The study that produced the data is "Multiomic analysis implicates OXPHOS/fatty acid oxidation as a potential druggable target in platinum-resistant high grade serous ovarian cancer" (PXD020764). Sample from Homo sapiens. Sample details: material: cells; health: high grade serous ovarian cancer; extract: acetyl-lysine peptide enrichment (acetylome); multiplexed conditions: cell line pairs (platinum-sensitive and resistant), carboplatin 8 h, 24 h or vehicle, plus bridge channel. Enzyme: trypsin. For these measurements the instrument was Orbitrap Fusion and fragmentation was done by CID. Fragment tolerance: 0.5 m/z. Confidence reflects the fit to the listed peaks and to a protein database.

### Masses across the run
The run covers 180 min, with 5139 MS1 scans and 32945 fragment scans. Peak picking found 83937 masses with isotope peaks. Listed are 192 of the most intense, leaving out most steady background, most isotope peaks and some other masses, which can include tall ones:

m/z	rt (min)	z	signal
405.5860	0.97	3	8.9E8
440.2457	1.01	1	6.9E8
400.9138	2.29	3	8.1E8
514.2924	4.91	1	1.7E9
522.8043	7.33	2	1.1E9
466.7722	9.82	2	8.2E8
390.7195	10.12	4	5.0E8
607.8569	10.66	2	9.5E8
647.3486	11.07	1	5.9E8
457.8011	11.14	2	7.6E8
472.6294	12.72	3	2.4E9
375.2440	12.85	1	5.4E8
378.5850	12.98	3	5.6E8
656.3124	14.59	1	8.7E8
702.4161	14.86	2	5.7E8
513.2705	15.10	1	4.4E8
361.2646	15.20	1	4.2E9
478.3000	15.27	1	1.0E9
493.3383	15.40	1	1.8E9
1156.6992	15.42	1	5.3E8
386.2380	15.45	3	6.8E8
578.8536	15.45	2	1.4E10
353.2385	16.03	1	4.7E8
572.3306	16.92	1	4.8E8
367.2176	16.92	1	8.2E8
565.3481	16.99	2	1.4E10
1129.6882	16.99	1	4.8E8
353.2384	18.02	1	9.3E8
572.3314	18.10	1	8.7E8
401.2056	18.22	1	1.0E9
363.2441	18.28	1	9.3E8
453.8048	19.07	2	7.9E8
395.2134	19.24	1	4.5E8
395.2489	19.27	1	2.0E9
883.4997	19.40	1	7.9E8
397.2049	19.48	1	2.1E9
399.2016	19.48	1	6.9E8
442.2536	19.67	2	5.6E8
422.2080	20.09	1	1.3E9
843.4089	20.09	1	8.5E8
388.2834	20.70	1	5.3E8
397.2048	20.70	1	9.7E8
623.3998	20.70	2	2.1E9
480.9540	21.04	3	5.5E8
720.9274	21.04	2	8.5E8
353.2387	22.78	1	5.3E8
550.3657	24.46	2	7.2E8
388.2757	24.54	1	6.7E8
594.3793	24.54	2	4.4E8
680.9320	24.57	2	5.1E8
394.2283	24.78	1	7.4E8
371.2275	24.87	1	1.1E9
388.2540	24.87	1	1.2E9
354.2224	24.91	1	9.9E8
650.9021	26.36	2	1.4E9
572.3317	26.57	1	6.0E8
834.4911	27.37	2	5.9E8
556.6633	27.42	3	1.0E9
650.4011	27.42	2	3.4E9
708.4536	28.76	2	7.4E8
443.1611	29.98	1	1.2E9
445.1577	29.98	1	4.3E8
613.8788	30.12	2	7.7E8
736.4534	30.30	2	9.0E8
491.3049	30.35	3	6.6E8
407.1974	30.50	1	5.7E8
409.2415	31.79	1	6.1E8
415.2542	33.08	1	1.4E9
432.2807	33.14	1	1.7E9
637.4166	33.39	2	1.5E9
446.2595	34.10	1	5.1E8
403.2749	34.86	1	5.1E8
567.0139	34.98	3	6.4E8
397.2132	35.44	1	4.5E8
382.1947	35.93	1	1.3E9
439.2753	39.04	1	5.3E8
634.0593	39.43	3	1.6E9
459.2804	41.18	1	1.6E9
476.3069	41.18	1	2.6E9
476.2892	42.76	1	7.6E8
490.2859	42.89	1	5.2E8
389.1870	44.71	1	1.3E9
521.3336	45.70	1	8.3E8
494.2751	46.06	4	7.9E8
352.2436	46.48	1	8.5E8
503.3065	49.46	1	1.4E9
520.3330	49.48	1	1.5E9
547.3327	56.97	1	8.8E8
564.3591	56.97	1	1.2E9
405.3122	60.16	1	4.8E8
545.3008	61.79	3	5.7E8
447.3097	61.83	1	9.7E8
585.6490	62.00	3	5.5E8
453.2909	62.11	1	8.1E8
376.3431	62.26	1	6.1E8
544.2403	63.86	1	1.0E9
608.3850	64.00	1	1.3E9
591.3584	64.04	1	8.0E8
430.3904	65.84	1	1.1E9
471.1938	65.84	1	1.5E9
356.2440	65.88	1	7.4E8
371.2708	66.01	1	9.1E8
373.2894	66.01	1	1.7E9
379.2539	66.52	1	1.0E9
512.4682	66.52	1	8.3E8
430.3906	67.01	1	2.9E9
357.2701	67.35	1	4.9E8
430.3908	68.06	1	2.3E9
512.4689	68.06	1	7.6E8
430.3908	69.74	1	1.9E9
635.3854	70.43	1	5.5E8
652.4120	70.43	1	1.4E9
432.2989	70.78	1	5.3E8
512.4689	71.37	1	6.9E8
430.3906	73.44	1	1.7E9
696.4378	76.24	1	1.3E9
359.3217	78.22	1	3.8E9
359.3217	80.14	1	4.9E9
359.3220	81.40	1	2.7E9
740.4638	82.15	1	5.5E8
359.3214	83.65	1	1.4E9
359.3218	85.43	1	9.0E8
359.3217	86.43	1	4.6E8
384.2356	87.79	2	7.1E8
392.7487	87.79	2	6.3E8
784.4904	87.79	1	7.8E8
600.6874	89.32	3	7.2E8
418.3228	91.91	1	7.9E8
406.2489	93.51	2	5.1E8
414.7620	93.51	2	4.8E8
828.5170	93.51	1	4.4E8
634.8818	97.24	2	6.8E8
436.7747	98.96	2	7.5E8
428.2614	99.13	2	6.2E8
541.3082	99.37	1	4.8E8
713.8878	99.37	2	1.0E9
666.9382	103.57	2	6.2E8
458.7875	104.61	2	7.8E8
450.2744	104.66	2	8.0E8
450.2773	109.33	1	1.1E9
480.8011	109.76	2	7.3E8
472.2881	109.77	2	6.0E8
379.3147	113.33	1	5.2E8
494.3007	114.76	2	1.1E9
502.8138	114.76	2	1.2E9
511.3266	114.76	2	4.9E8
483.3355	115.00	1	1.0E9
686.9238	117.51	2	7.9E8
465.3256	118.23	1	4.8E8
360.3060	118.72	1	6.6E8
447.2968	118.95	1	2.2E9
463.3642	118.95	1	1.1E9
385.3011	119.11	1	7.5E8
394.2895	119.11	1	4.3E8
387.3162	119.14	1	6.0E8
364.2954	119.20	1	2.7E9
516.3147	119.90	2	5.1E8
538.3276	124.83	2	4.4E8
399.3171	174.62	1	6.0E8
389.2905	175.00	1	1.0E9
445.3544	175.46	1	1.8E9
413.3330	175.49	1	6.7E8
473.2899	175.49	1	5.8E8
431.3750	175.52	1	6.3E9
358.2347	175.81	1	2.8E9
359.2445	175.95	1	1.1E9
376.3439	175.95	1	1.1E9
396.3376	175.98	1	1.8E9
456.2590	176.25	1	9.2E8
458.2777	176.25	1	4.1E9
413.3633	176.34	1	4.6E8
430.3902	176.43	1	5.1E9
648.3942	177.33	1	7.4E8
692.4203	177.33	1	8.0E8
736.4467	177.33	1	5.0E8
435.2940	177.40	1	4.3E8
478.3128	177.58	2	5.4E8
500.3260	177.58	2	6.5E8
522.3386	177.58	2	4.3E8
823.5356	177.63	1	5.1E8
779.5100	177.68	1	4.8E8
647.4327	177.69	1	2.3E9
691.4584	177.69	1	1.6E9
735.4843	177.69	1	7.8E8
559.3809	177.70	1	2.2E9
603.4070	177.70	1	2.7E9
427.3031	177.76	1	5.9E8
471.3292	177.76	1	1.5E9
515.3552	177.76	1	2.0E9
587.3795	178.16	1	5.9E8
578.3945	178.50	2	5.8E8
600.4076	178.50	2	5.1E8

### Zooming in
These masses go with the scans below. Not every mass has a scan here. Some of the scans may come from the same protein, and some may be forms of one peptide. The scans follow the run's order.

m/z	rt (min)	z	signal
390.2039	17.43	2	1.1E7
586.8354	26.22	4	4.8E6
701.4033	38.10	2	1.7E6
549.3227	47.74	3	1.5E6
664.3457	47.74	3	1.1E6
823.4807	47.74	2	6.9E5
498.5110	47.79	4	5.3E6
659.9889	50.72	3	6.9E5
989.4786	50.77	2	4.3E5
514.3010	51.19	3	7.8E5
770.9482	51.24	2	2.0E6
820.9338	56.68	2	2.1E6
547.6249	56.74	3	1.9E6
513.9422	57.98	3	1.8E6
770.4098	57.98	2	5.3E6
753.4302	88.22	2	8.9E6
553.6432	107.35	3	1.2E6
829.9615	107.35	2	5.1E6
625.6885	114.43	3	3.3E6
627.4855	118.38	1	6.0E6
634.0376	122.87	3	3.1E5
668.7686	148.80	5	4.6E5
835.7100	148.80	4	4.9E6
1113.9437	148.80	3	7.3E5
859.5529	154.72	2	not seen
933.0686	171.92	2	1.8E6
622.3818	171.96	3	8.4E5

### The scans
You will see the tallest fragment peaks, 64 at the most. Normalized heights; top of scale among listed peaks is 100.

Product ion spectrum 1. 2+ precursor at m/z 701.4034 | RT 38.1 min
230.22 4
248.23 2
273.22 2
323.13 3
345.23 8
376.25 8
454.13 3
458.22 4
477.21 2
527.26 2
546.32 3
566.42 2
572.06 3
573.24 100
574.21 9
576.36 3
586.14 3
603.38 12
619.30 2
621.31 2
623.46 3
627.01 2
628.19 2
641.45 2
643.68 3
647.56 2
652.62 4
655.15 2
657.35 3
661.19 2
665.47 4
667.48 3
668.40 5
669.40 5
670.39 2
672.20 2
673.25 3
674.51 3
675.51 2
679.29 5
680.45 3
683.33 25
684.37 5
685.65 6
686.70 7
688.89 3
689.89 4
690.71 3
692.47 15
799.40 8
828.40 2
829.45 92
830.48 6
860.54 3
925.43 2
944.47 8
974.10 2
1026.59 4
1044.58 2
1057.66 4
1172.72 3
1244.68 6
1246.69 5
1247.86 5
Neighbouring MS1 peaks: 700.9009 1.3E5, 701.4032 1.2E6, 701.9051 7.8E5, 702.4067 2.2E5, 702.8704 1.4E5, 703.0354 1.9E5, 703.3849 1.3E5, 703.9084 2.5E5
What each peak is: 376.25 = y1; 546.32 = y2; 603.38 = y3; 829.45 = y5; 944.47 = y6; 1057.66 = y7; 345.23 = b1; 458.22 = b2; 573.24 = b3; 670.39 = b4; 799.40 = b5; 1026.59 = b7; 828.40 = a6; 692.47 = prec-H2O^2+; 574.21 = b3 isotope; 830.48 = y5 isotope
Proposed peptide: [+229.1629]-DIDPEGK[+42.0106]K[+229.1629]
Probability correct: 99%
From: DNA-directed RNA polymerases I, II, and III subunit RPABC3 (POLR2H, P52434)

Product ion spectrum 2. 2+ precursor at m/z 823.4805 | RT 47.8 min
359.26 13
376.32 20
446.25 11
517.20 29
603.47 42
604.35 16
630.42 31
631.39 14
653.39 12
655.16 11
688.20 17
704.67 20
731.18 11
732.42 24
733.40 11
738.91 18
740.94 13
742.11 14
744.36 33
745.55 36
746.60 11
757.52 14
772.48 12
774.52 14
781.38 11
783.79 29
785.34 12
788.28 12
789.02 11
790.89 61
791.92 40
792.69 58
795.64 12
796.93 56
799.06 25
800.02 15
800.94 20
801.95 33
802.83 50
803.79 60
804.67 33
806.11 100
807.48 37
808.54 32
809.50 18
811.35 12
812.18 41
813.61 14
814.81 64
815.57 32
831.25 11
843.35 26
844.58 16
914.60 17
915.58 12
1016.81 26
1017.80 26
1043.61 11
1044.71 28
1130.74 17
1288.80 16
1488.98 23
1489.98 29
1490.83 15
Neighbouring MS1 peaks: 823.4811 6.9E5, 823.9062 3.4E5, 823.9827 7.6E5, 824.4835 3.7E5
What each peak is: 376.32 = y1; 603.47 = y3; 732.42 = y4; 803.79 = y5; 1016.81 = y7; 359.26 = b1; 446.25 = b2; 517.20 = b3; 630.42 = b4; 744.36 = b5; 843.35 = b6; 914.60 = b7; 1043.61 = b8; 814.81 = prec-H2O^2+; 604.35 = y3 isotope; 631.39 = b4 isotope; 733.40 = y4 isotope; 804.67 = y5 isotope; 915.58 = b7 isotope
Proposed peptide: [+229.1629]-ESAINVAEGK[+42.0106]K[+229.1629]
Probability correct: 99%
From: Stomatin-like protein 2, mitochondrial (STOML2, Q9UJZ1)

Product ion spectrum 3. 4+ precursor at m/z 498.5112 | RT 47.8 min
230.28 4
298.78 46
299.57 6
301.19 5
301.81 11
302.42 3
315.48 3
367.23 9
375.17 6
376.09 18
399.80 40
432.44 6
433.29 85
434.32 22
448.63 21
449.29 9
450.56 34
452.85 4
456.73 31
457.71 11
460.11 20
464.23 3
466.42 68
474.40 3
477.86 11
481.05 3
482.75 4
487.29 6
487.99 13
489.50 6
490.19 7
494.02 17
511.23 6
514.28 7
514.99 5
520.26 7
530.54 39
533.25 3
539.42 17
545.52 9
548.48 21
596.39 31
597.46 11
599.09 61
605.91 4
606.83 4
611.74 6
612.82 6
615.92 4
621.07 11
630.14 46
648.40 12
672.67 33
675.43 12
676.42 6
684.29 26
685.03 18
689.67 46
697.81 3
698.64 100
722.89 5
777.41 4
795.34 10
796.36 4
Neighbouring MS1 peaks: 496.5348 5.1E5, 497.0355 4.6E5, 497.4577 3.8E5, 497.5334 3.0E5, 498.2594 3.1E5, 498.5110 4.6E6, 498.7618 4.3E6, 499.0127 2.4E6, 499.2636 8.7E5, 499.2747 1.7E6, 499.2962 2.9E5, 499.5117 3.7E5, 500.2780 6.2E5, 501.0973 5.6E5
What each peak is: 433.29 = y2; 596.39 = y3; 298.78 = y3^2+; 367.23 = y4^2+; 530.54 = y6^2+; 599.09 = y7^2+; 399.80 = y7^3+; 672.67 = y8^2+; 722.89 = y9^2+; 648.40 = b4; 795.34 = b5; 548.48 = b7^2+; 630.14 = b8^2+; 698.64 = b9^2+; 777.41 = b5-H2O; 621.07 = b8-H2O^2+; 448.63 = y8^3+ or y5^2+; 539.42 = b7-H2O^2+ or b11^3+; 494.02 = prec-H2O^4+; 434.32 = y2 isotope; 597.46 = y3 isotope; 796.36 = b5 isotope
Proposed peptide: [+229.1629]-GYPTFHYYHYGK[+229.1629]
Probability correct: 99%
From: Protein disulfide-isomerase A5 (PDIA5, Q14554)

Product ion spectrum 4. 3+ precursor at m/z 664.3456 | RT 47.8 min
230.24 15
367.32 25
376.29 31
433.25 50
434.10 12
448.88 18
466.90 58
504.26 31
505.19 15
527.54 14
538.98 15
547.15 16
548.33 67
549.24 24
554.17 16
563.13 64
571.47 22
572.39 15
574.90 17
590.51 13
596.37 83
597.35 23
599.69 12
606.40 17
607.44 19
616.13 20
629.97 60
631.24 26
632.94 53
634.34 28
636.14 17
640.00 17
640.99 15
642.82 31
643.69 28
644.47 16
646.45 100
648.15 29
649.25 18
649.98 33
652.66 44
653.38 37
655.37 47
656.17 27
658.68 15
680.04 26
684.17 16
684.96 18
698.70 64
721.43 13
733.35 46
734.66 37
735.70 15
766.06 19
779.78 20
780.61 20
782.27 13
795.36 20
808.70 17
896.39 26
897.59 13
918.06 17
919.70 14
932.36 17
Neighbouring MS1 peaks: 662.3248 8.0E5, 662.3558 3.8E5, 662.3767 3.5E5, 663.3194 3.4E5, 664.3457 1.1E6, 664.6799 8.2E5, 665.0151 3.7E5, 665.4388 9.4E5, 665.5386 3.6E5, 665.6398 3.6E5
Same neutral mass as scan 3, at another charge and at about the same time. Shared peaks include that scan's b4, b5, b7^2+, b8^2+, b9^2+, y2, y3 and y4^2+.
What each peak is: 376.29 = y1; 433.25 = y2; 596.37 = y3; 733.35 = y4; 367.32 = y4^2+; 896.39 = y5; 547.15 = b3; 648.15 = b4; 795.36 = b5; 932.36 = b6; 466.90 = b6^2+; 548.33 = b7^2+; 629.97 = b8^2+; 698.70 = b9^2+; 779.78 = b10^2+; 808.70 = b11^2+; 448.88 = y5^2+ or y8^3+; 434.10 = y2 isotope; 597.35 = y3 isotope; 897.59 = y5 isotope
Proposed peptide: [+229.1629]-GYPTFHYYHYGK[+229.1629]
Probability correct: 99%
From: Protein disulfide-isomerase A5 (PDIA5, Q14554)

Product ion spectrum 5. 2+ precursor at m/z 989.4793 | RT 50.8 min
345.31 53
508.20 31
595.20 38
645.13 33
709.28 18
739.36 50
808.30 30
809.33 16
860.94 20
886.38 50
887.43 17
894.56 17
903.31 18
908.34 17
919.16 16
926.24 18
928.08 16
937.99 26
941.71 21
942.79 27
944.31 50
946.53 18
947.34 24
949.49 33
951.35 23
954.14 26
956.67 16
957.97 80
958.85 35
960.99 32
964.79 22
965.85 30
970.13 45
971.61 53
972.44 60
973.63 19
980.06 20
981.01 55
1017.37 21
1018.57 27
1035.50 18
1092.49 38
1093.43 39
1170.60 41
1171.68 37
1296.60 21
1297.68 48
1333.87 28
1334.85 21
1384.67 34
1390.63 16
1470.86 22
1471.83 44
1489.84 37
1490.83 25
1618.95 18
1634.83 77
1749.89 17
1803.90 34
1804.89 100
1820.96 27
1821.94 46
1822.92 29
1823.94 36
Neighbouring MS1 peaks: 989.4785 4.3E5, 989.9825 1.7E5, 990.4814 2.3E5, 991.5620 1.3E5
What each peak is: 645.13 = y6; 808.30 = y7; 1035.50 = y9; 1092.49 = y10; 1296.60 = y12; 1470.86 = y14; 345.31 = b1; 508.20 = b2; 595.20 = b3; 739.36 = b5; 886.38 = b6; 1170.60 = b9; 1333.87 = b10; 1390.63 = b11; 1489.84 = b12; 1803.90 = b15; 1018.57 = y9-NH3; 809.33 = y7 isotope; 887.43 = b6 isotope; 1171.68 = b9 isotope; 1334.85 = b10 isotope; 1490.83 = b12 isotope
Proposed peptide: [+229.1629]-DYSSGFGGK[+42.0106]YGVQADR
Probability correct: 99%
From: Src substrate cortactin (CTTN, Q14247)

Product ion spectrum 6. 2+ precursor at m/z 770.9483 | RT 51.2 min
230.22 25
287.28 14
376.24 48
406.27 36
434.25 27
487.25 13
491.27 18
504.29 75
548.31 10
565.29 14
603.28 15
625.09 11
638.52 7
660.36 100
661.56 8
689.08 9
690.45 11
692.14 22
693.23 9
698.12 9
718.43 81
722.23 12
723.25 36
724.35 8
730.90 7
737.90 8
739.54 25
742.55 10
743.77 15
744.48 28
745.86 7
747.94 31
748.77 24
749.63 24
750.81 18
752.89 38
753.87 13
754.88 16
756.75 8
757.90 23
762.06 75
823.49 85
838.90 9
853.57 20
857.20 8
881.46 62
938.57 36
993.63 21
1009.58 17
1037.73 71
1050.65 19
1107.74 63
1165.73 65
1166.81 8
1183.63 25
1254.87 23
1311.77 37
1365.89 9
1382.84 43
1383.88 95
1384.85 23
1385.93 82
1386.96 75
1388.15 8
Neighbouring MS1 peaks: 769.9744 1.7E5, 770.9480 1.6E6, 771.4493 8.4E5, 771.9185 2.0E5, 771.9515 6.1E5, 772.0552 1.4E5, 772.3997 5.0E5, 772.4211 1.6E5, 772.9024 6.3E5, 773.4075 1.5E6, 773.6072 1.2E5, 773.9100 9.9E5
What each peak is: 376.24 = y1; 504.29 = y2; 603.28 = y3; 660.36 = y4; 823.49 = y5; 993.63 = y6; 1050.65 = y7; 1107.74 = y8; 1254.87 = y9; 287.28 = b1; 434.25 = b2; 491.27 = b3; 548.31 = b4; 718.43 = b5; 881.46 = b6; 938.57 = b7; 1037.73 = b8; 1165.73 = b9; 487.25 = y2-NH3; 406.27 = a2; 690.45 = a5; 1009.58 = a8; 762.06 = prec-H2O^2+; 661.56 = y4 isotope; 1166.81 = b9 isotope
Proposed peptide: [+229.1629]-GFGGK[+42.0106]YGVQK[+229.1629]
Probability correct: 99%
From: Src substrate cortactin (CTTN, Q14247)

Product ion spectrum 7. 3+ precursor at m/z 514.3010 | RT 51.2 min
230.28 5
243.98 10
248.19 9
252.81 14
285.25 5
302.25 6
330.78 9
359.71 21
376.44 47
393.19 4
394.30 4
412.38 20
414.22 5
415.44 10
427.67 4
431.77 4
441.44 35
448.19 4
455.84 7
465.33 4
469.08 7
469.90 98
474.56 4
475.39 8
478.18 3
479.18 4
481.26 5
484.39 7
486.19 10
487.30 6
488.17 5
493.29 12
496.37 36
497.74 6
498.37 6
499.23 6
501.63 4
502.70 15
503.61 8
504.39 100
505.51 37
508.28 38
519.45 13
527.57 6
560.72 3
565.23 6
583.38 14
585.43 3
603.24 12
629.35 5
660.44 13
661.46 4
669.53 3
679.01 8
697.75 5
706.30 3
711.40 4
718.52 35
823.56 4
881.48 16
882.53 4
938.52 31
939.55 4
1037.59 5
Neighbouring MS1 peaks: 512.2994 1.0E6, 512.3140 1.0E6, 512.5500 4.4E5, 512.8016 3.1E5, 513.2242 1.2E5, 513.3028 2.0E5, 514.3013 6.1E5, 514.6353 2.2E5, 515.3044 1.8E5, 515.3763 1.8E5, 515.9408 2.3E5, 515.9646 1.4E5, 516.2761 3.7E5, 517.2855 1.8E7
Same neutral mass as scan 6, in a different charge state and at about the same time. Shared peaks include that scan's b5, b6, b7, b8, y1, y2, y4 and y5.
What each peak is: 376.44 = y1; 504.39 = y2; 252.81 = y2^2+; 302.25 = y3^2+; 660.44 = y4; 330.78 = y4^2+; 823.56 = y5; 412.38 = y5^2+; 718.52 = b5; 359.71 = b5^2+; 881.48 = b6; 441.44 = b6^2+; 938.52 = b7; 469.90 = b7^2+; 1037.59 = b8; 519.45 = b8^2+; 583.38 = b9^2+; 585.43 = y3-H2O; 508.28 = prec-H2O^3+; 505.51 = y2 isotope; 661.46 = y4 isotope; 882.53 = b6 isotope; 939.55 = b7 isotope
Proposed peptide: [+229.1629]-GFGGK[+42.0106]YGVQK[+229.1629]
Probability correct: 99%
From: Src substrate cortactin (CTTN, Q14247)

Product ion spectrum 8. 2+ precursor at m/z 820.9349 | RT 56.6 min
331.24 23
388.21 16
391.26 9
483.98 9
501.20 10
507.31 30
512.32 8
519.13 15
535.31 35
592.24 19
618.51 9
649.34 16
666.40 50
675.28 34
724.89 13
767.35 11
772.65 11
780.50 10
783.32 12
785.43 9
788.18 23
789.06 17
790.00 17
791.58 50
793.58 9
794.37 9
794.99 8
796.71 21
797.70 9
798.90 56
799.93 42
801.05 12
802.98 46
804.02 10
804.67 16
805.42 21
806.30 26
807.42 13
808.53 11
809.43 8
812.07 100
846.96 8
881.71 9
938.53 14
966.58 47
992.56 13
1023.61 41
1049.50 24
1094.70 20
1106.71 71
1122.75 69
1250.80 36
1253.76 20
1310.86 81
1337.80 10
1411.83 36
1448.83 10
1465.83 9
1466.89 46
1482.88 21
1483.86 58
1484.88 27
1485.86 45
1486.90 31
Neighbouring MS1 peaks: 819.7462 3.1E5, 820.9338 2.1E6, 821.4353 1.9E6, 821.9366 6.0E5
What each peak is: 391.26 = y3; 519.13 = y4; 618.51 = y5; 675.28 = y6; 992.56 = y8; 1049.50 = y9; 1106.71 = y10; 1253.76 = y11; 1310.86 = y12; 331.24 = b1; 388.21 = b2; 535.31 = b3; 592.24 = b4; 649.34 = b5; 966.58 = b7; 483.98 = b7^2+; 1023.61 = b8; 1122.75 = b9; 1250.80 = b10; 1337.80 = b11; 1466.89 = b12; 805.42 = y7-NH3; 1448.83 = b12-H2O; 507.31 = a3; 1094.70 = a9; 812.07 = prec-H2O^2+
Proposed peptide: [+229.1629]-TGFGGK[+42.0106]FGVQSER
Probability correct: 99%
From: Src substrate cortactin (CTTN, Q14247)

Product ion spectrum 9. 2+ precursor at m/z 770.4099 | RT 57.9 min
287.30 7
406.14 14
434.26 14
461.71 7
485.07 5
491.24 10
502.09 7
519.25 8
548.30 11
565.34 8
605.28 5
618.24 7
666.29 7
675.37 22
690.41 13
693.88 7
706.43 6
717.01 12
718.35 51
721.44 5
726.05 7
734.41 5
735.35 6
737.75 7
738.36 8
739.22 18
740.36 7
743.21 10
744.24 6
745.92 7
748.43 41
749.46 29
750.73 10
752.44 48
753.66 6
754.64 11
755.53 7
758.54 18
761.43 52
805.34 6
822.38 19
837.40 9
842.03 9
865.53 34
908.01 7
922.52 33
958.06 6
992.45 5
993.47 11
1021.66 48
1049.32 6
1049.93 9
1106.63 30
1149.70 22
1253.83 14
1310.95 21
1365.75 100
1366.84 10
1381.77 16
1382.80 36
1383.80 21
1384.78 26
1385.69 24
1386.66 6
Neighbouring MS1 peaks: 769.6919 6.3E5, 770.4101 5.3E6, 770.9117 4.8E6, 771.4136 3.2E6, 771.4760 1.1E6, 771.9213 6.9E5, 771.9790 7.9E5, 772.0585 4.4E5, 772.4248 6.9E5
What each peak is: 519.25 = y4; 675.37 = y6; 822.38 = y7; 992.45 = y8; 1106.63 = y10; 1253.83 = y11; 287.30 = b1; 434.26 = b2; 491.24 = b3; 548.30 = b4; 718.35 = b5; 865.53 = b6; 922.52 = b7; 1021.66 = b8; 1149.70 = b9; 1365.75 = b11; 805.34 = y7-NH3; 690.41 = a5; 761.43 = prec-H2O^2+; 1366.84 = b11 isotope
Proposed peptide: [+229.1629]-GFGGK[+42.0106]FGVQTDR
Probability correct: 99%
From: Src substrate cortactin (CTTN, Q14247)

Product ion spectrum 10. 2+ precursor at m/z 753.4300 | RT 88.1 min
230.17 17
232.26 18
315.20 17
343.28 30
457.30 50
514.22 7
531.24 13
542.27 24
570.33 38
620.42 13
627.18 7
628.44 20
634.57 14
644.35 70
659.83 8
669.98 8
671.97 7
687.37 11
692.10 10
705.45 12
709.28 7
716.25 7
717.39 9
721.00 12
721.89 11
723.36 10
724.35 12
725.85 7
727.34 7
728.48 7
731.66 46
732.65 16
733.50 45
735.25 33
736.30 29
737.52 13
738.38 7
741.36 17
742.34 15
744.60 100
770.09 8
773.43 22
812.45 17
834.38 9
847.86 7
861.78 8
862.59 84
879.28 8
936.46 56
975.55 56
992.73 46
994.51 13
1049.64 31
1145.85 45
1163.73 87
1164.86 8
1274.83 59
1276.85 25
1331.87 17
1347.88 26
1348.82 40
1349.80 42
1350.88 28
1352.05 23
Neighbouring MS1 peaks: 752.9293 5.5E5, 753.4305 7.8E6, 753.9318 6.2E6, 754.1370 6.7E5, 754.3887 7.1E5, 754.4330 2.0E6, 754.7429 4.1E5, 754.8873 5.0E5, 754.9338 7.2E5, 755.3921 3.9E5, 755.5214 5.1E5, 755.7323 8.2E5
What each peak is: 232.26 = y2; 531.24 = y4; 644.35 = y5; 773.43 = y6; 936.46 = y7; 1049.64 = y8; 1163.73 = y9; 343.28 = b1; 457.30 = b2; 570.33 = b3; 733.50 = b4; 862.59 = b5; 975.55 = b6; 1274.83 = b8; 1331.87 = b9; 514.22 = y4-NH3; 315.20 = a1; 542.27 = a3; 705.45 = a4; 744.60 = prec-H2O^2+; 1164.86 = y9 isotope
Proposed peptide: [+229.1629]-LNLYELK[+42.0106]EGR
Probability correct: 99%
From: Proteasome subunit beta type-3 (PSMB3, P49720)

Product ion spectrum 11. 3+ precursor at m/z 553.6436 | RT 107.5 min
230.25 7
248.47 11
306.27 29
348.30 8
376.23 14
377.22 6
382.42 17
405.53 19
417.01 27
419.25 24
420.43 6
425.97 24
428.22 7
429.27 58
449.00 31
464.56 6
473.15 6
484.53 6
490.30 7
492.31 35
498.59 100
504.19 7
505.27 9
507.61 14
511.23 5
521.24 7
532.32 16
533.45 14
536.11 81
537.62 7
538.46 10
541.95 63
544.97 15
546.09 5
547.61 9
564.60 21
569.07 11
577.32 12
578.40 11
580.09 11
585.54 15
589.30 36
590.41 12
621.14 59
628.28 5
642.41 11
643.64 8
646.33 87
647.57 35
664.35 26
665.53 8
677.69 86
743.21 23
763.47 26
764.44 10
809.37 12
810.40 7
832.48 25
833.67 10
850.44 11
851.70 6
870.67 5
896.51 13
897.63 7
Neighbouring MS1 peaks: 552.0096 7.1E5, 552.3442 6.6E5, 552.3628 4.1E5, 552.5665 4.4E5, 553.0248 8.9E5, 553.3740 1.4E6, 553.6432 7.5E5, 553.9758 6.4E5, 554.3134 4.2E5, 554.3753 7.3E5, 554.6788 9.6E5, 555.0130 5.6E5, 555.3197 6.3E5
What each peak is: 306.27 = y2; 419.25 = y3; 532.32 = y4; 589.30 = y5; 646.33 = y6; 809.37 = y7; 405.53 = y7^2+; 896.51 = y8; 449.00 = y8^2+; 498.59 = y9^2+; 580.09 = y10^2+; 664.35 = b4; 763.47 = b5; 850.44 = b6; 425.97 = b6^2+; 507.61 = b7^2+; 536.11 = b8^2+; 564.60 = b9^2+; 621.14 = b10^2+; 677.69 = b11^2+; 743.21 = b12^2+; 832.48 = b6-H2O; 547.61 = prec-H2O^3+; 420.43 = y3 isotope; 590.41 = y5 isotope; 665.53 = b4 isotope; 764.44 = b5 isotope; 810.40 = y7 isotope; 833.67 = b6-H2O isotope; 897.63 = y8 isotope
Proposed peptide: [+229.1629]-LSAYVSYGGLLMR
Probability correct: 99%
From: DNA-directed RNA polymerases I, II, and III subunit RPABC3 (POLR2H, P52434)

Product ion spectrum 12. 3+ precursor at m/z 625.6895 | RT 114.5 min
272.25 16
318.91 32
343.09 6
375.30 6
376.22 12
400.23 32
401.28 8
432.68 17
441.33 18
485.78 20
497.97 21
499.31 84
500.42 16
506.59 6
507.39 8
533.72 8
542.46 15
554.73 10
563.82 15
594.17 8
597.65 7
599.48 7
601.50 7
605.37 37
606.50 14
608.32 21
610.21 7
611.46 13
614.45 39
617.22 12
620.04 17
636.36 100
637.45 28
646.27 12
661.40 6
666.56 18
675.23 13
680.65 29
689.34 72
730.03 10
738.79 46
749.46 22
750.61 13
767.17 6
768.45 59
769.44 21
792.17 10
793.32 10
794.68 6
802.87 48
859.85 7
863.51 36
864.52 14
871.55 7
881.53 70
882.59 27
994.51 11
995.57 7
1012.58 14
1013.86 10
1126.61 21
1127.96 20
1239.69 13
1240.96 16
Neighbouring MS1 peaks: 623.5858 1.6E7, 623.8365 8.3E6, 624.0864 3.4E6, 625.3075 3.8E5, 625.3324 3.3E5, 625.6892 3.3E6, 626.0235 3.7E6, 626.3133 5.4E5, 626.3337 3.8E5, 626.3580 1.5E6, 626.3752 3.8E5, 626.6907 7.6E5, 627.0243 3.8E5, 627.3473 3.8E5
What each peak is: 272.25 = y2; 400.23 = y3; 499.31 = y4; 636.36 = y5; 318.91 = y5^2+; 749.46 = y6; 375.30 = y6^2+; 863.51 = y7; 994.51 = y8; 767.17 = y12^2+; 605.37 = b3; 768.45 = b4; 881.53 = b5; 1012.58 = b6; 1126.61 = b7; 563.82 = b7^2+; 1239.69 = b8; 689.34 = b9^2+; 738.79 = b10^2+; 802.87 = b11^2+; 611.46 = b8-H2O^2+; 497.97 = y8^2+ or b6-H2O^2+; 554.73 = y9^2+ or b7-H2O^2+; 401.28 = y3 isotope; 500.42 = y4 isotope; 606.50 = b3 isotope; 637.45 = y5 isotope; 750.61 = y6 isotope; 769.44 = b4 isotope; 864.52 = y7 isotope; 882.59 = b5 isotope; 995.57 = y8 isotope
Proposed peptide: [+229.1629]-IVYYLMNIHVQPR
Probability correct: 99%
From: 6-phosphofructo-2-kinase/fructose-2,6-bisphosphatase 2 (PFKFB2, O60825) (or a close relative)

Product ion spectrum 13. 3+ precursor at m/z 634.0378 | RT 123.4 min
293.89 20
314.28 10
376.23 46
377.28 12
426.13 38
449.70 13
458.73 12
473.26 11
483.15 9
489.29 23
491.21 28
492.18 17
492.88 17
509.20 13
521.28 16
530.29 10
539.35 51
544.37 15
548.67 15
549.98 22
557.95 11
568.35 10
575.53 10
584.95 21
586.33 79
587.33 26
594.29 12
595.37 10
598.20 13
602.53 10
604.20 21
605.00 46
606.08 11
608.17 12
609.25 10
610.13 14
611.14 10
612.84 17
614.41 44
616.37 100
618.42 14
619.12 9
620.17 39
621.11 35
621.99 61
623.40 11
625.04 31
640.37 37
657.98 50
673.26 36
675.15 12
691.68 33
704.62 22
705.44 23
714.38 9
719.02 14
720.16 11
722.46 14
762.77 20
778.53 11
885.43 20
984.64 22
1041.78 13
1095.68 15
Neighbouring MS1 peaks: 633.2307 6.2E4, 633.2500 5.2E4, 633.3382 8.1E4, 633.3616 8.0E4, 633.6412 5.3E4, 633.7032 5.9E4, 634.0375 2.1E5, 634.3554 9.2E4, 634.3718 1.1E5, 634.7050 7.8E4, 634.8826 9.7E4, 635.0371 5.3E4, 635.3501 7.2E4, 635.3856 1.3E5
What each peak is: 376.23 = y1; 489.29 = y2; 586.33 = y3; 293.89 = y3^2+; 673.26 = y4; 458.73 = y7^2+; 623.40 = b3; 722.46 = b4; 885.43 = b5; 492.88 = b6^2+; 521.28 = b7^2+; 549.98 = b8^2+; 614.41 = b9^2+; 657.98 = b10^2+; 762.77 = b12^2+; 568.35 = y3-H2O; 377.28 = y1 isotope; 587.33 = y3 isotope
Proposed peptide: [+229.1629]-VFFVYVGGESPLK[+229.1629]
Probability correct: 99%
From: Protein disulfide-isomerase TMX3 (TMX3, Q96JJ7)

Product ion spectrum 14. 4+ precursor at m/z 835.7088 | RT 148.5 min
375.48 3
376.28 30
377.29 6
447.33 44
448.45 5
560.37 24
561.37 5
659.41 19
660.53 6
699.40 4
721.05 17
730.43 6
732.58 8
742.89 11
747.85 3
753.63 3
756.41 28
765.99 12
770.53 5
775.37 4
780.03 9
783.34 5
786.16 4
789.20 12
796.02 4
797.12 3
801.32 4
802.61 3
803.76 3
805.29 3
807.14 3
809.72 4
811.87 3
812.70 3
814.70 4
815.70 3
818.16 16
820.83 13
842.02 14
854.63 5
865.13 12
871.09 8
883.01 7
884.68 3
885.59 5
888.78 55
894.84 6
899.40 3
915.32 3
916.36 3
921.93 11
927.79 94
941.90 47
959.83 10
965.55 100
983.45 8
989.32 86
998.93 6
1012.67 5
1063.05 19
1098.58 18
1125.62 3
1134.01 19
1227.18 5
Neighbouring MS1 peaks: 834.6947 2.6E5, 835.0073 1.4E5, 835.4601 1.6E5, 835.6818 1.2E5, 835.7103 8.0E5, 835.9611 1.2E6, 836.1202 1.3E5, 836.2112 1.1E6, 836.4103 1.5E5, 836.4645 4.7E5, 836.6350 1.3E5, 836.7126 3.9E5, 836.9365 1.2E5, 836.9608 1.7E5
What each peak is: 376.28 = y1; 447.33 = y2; 560.37 = y3; 659.41 = y4; 730.43 = y5; 888.78 = y7; 854.63 = b6; 721.05 = b11^2+; 756.41 = b12^2+; 820.83 = b13^2+; 941.90 = b15^2+; 1063.05 = b17^2+; 1098.58 = b18^2+; 1134.01 = b19^2+; 377.29 = y1 isotope; 448.45 = y2 isotope; 561.37 = y3 isotope; 660.53 = y4 isotope
Proposed peptide: [+229.1629]-QAQILASEAEK[+42.0106]AEQINQAAGEASAVLAK[+229.1629]
Probability correct: 99%
From: Stomatin-like protein 2, mitochondrial (STOML2, Q9UJZ1)

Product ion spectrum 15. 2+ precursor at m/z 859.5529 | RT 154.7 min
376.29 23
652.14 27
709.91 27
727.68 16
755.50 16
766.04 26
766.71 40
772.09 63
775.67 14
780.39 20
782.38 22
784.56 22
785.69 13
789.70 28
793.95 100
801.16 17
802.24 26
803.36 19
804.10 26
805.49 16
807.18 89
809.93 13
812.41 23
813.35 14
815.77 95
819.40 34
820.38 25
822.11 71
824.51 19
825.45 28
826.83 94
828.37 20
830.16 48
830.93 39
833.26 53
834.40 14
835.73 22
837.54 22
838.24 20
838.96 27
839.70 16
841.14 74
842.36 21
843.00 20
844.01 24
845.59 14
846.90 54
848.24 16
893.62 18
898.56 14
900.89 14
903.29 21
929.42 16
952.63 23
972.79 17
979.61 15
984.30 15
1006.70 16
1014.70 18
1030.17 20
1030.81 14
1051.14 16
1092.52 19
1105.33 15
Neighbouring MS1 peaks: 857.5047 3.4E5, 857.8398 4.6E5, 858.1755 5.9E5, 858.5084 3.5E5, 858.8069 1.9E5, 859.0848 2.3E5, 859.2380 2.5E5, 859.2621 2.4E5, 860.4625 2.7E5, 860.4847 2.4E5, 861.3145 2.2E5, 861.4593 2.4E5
What each peak is: 376.29 = y1; 780.39 = y4; 893.62 = y5; 1006.70 = y6; 825.45 = b5
Proposed peptide: [+229.1629]-QIQLLLQYLK[+229.1629]
Probability correct: 90%
From: Integrator complex subunit 7 (INTS7, Q9NVH2)

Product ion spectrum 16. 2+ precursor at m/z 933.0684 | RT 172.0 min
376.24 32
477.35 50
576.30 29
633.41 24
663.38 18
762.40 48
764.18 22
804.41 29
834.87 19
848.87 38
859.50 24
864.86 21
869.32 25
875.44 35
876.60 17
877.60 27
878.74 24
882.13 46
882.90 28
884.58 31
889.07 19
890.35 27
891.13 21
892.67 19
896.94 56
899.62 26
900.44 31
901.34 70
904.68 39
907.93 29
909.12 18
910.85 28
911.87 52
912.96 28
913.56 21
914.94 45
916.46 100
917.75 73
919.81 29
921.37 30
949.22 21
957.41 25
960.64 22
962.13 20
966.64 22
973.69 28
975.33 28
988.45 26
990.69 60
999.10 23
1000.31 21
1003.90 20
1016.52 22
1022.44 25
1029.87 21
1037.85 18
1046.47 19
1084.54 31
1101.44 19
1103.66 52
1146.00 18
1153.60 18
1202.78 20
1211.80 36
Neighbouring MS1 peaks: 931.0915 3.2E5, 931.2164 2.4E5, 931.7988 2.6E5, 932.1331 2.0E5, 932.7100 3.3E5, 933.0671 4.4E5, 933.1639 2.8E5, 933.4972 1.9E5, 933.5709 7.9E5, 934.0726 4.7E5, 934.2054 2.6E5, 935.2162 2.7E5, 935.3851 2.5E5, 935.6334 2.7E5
What each peak is: 376.24 = y1; 477.35 = y2; 576.30 = y3; 762.40 = y4; 875.44 = y5; 988.45 = y6; 1202.78 = y8; 663.38 = b4; 877.60 = b6; 990.69 = b7; 1103.66 = b8; 859.50 = b6-H2O; 876.60 = y5 isotope
Proposed peptide: [+229.1629]-SQAFTLLLWVTK[+229.1629]
Probability correct: 99%
From: MMS19 nucleotide excision repair protein homolog (MMS19, Q96T76)

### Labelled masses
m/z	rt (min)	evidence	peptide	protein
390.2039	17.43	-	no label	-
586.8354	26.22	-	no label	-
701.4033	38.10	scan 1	[+229.1629]-DIDPEGK[+42.0106]K[+229.1629]	POLR2H
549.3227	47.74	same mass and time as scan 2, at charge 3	[+229.1629]-ESAINVAEGK[+42.0106]K[+229.1629]	STOML2
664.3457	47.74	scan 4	[+229.1629]-GYPTFHYYHYGK[+229.1629]	PDIA5
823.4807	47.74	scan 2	[+229.1629]-ESAINVAEGK[+42.0106]K[+229.1629]	STOML2
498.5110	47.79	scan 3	[+229.1629]-GYPTFHYYHYGK[+229.1629]	PDIA5
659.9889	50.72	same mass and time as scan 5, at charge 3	[+229.1629]-DYSSGFGGK[+42.0106]YGVQADR	CTTN
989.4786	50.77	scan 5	[+229.1629]-DYSSGFGGK[+42.0106]YGVQADR	CTTN
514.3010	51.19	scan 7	[+229.1629]-GFGGK[+42.0106]YGVQK[+229.1629]	CTTN
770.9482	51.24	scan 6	[+229.1629]-GFGGK[+42.0106]YGVQK[+229.1629]	CTTN
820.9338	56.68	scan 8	[+229.1629]-TGFGGK[+42.0106]FGVQSER	CTTN
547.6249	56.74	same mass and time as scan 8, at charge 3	[+229.1629]-TGFGGK[+42.0106]FGVQSER	CTTN
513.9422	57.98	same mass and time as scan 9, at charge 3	[+229.1629]-GFGGK[+42.0106]FGVQTDR	CTTN
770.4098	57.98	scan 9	[+229.1629]-GFGGK[+42.0106]FGVQTDR	CTTN
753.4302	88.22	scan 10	[+229.1629]-LNLYELK[+42.0106]EGR	PSMB3
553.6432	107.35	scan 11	[+229.1629]-LSAYVSYGGLLMR	POLR2H
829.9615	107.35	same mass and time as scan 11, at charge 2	[+229.1629]-LSAYVSYGGLLMR	POLR2H
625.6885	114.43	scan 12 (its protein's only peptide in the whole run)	[+229.1629]-IVYYLMNIHVQPR	PFKFB2 (or a close relative) (rests on one peptide)
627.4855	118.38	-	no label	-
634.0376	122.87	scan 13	[+229.1629]-VFFVYVGGESPLK[+229.1629]	TMX3
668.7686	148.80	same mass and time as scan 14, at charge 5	[+229.1629]-QAQILASEAEK[+42.0106]AEQINQAAGEASAVLAK[+229.1629]	STOML2
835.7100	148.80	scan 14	[+229.1629]-QAQILASEAEK[+42.0106]AEQINQAAGEASAVLAK[+229.1629]	STOML2
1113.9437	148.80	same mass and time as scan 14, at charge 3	[+229.1629]-QAQILASEAEK[+42.0106]AEQINQAAGEASAVLAK[+229.1629]	STOML2
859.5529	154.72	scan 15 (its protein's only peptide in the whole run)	[+229.1629]-QIQLLLQYLK[+229.1629]	INTS7 (rests on one peptide)
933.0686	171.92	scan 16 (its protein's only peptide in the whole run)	[+229.1629]-SQAFTLLLWVTK[+229.1629]	MMS19 (rests on one peptide)
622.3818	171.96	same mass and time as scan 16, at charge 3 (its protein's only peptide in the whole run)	[+229.1629]-SQAFTLLLWVTK[+229.1629]	MMS19 (rests on one peptide)

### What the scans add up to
- Scans 1 and 11: 2 peptides of DNA-directed RNA polymerases I, II, and III subunit RPABC3 (POLR2H, P52434). These scans cover residues 14-21 and 112-124 of its 150 residues.
- Scans 2 and 14: 2 peptides of Stomatin-like protein 2, mitochondrial (STOML2, Q9UJZ1). These scans cover residues 212-250 of its 356 residues.
- Scans 5, 6, 7, 8 and 9: 4 peptides of Src substrate cortactin (CTTN, Q14247). These scans cover residues 153-168, 231-242, 267-279 and 305-314 of its 550 residues.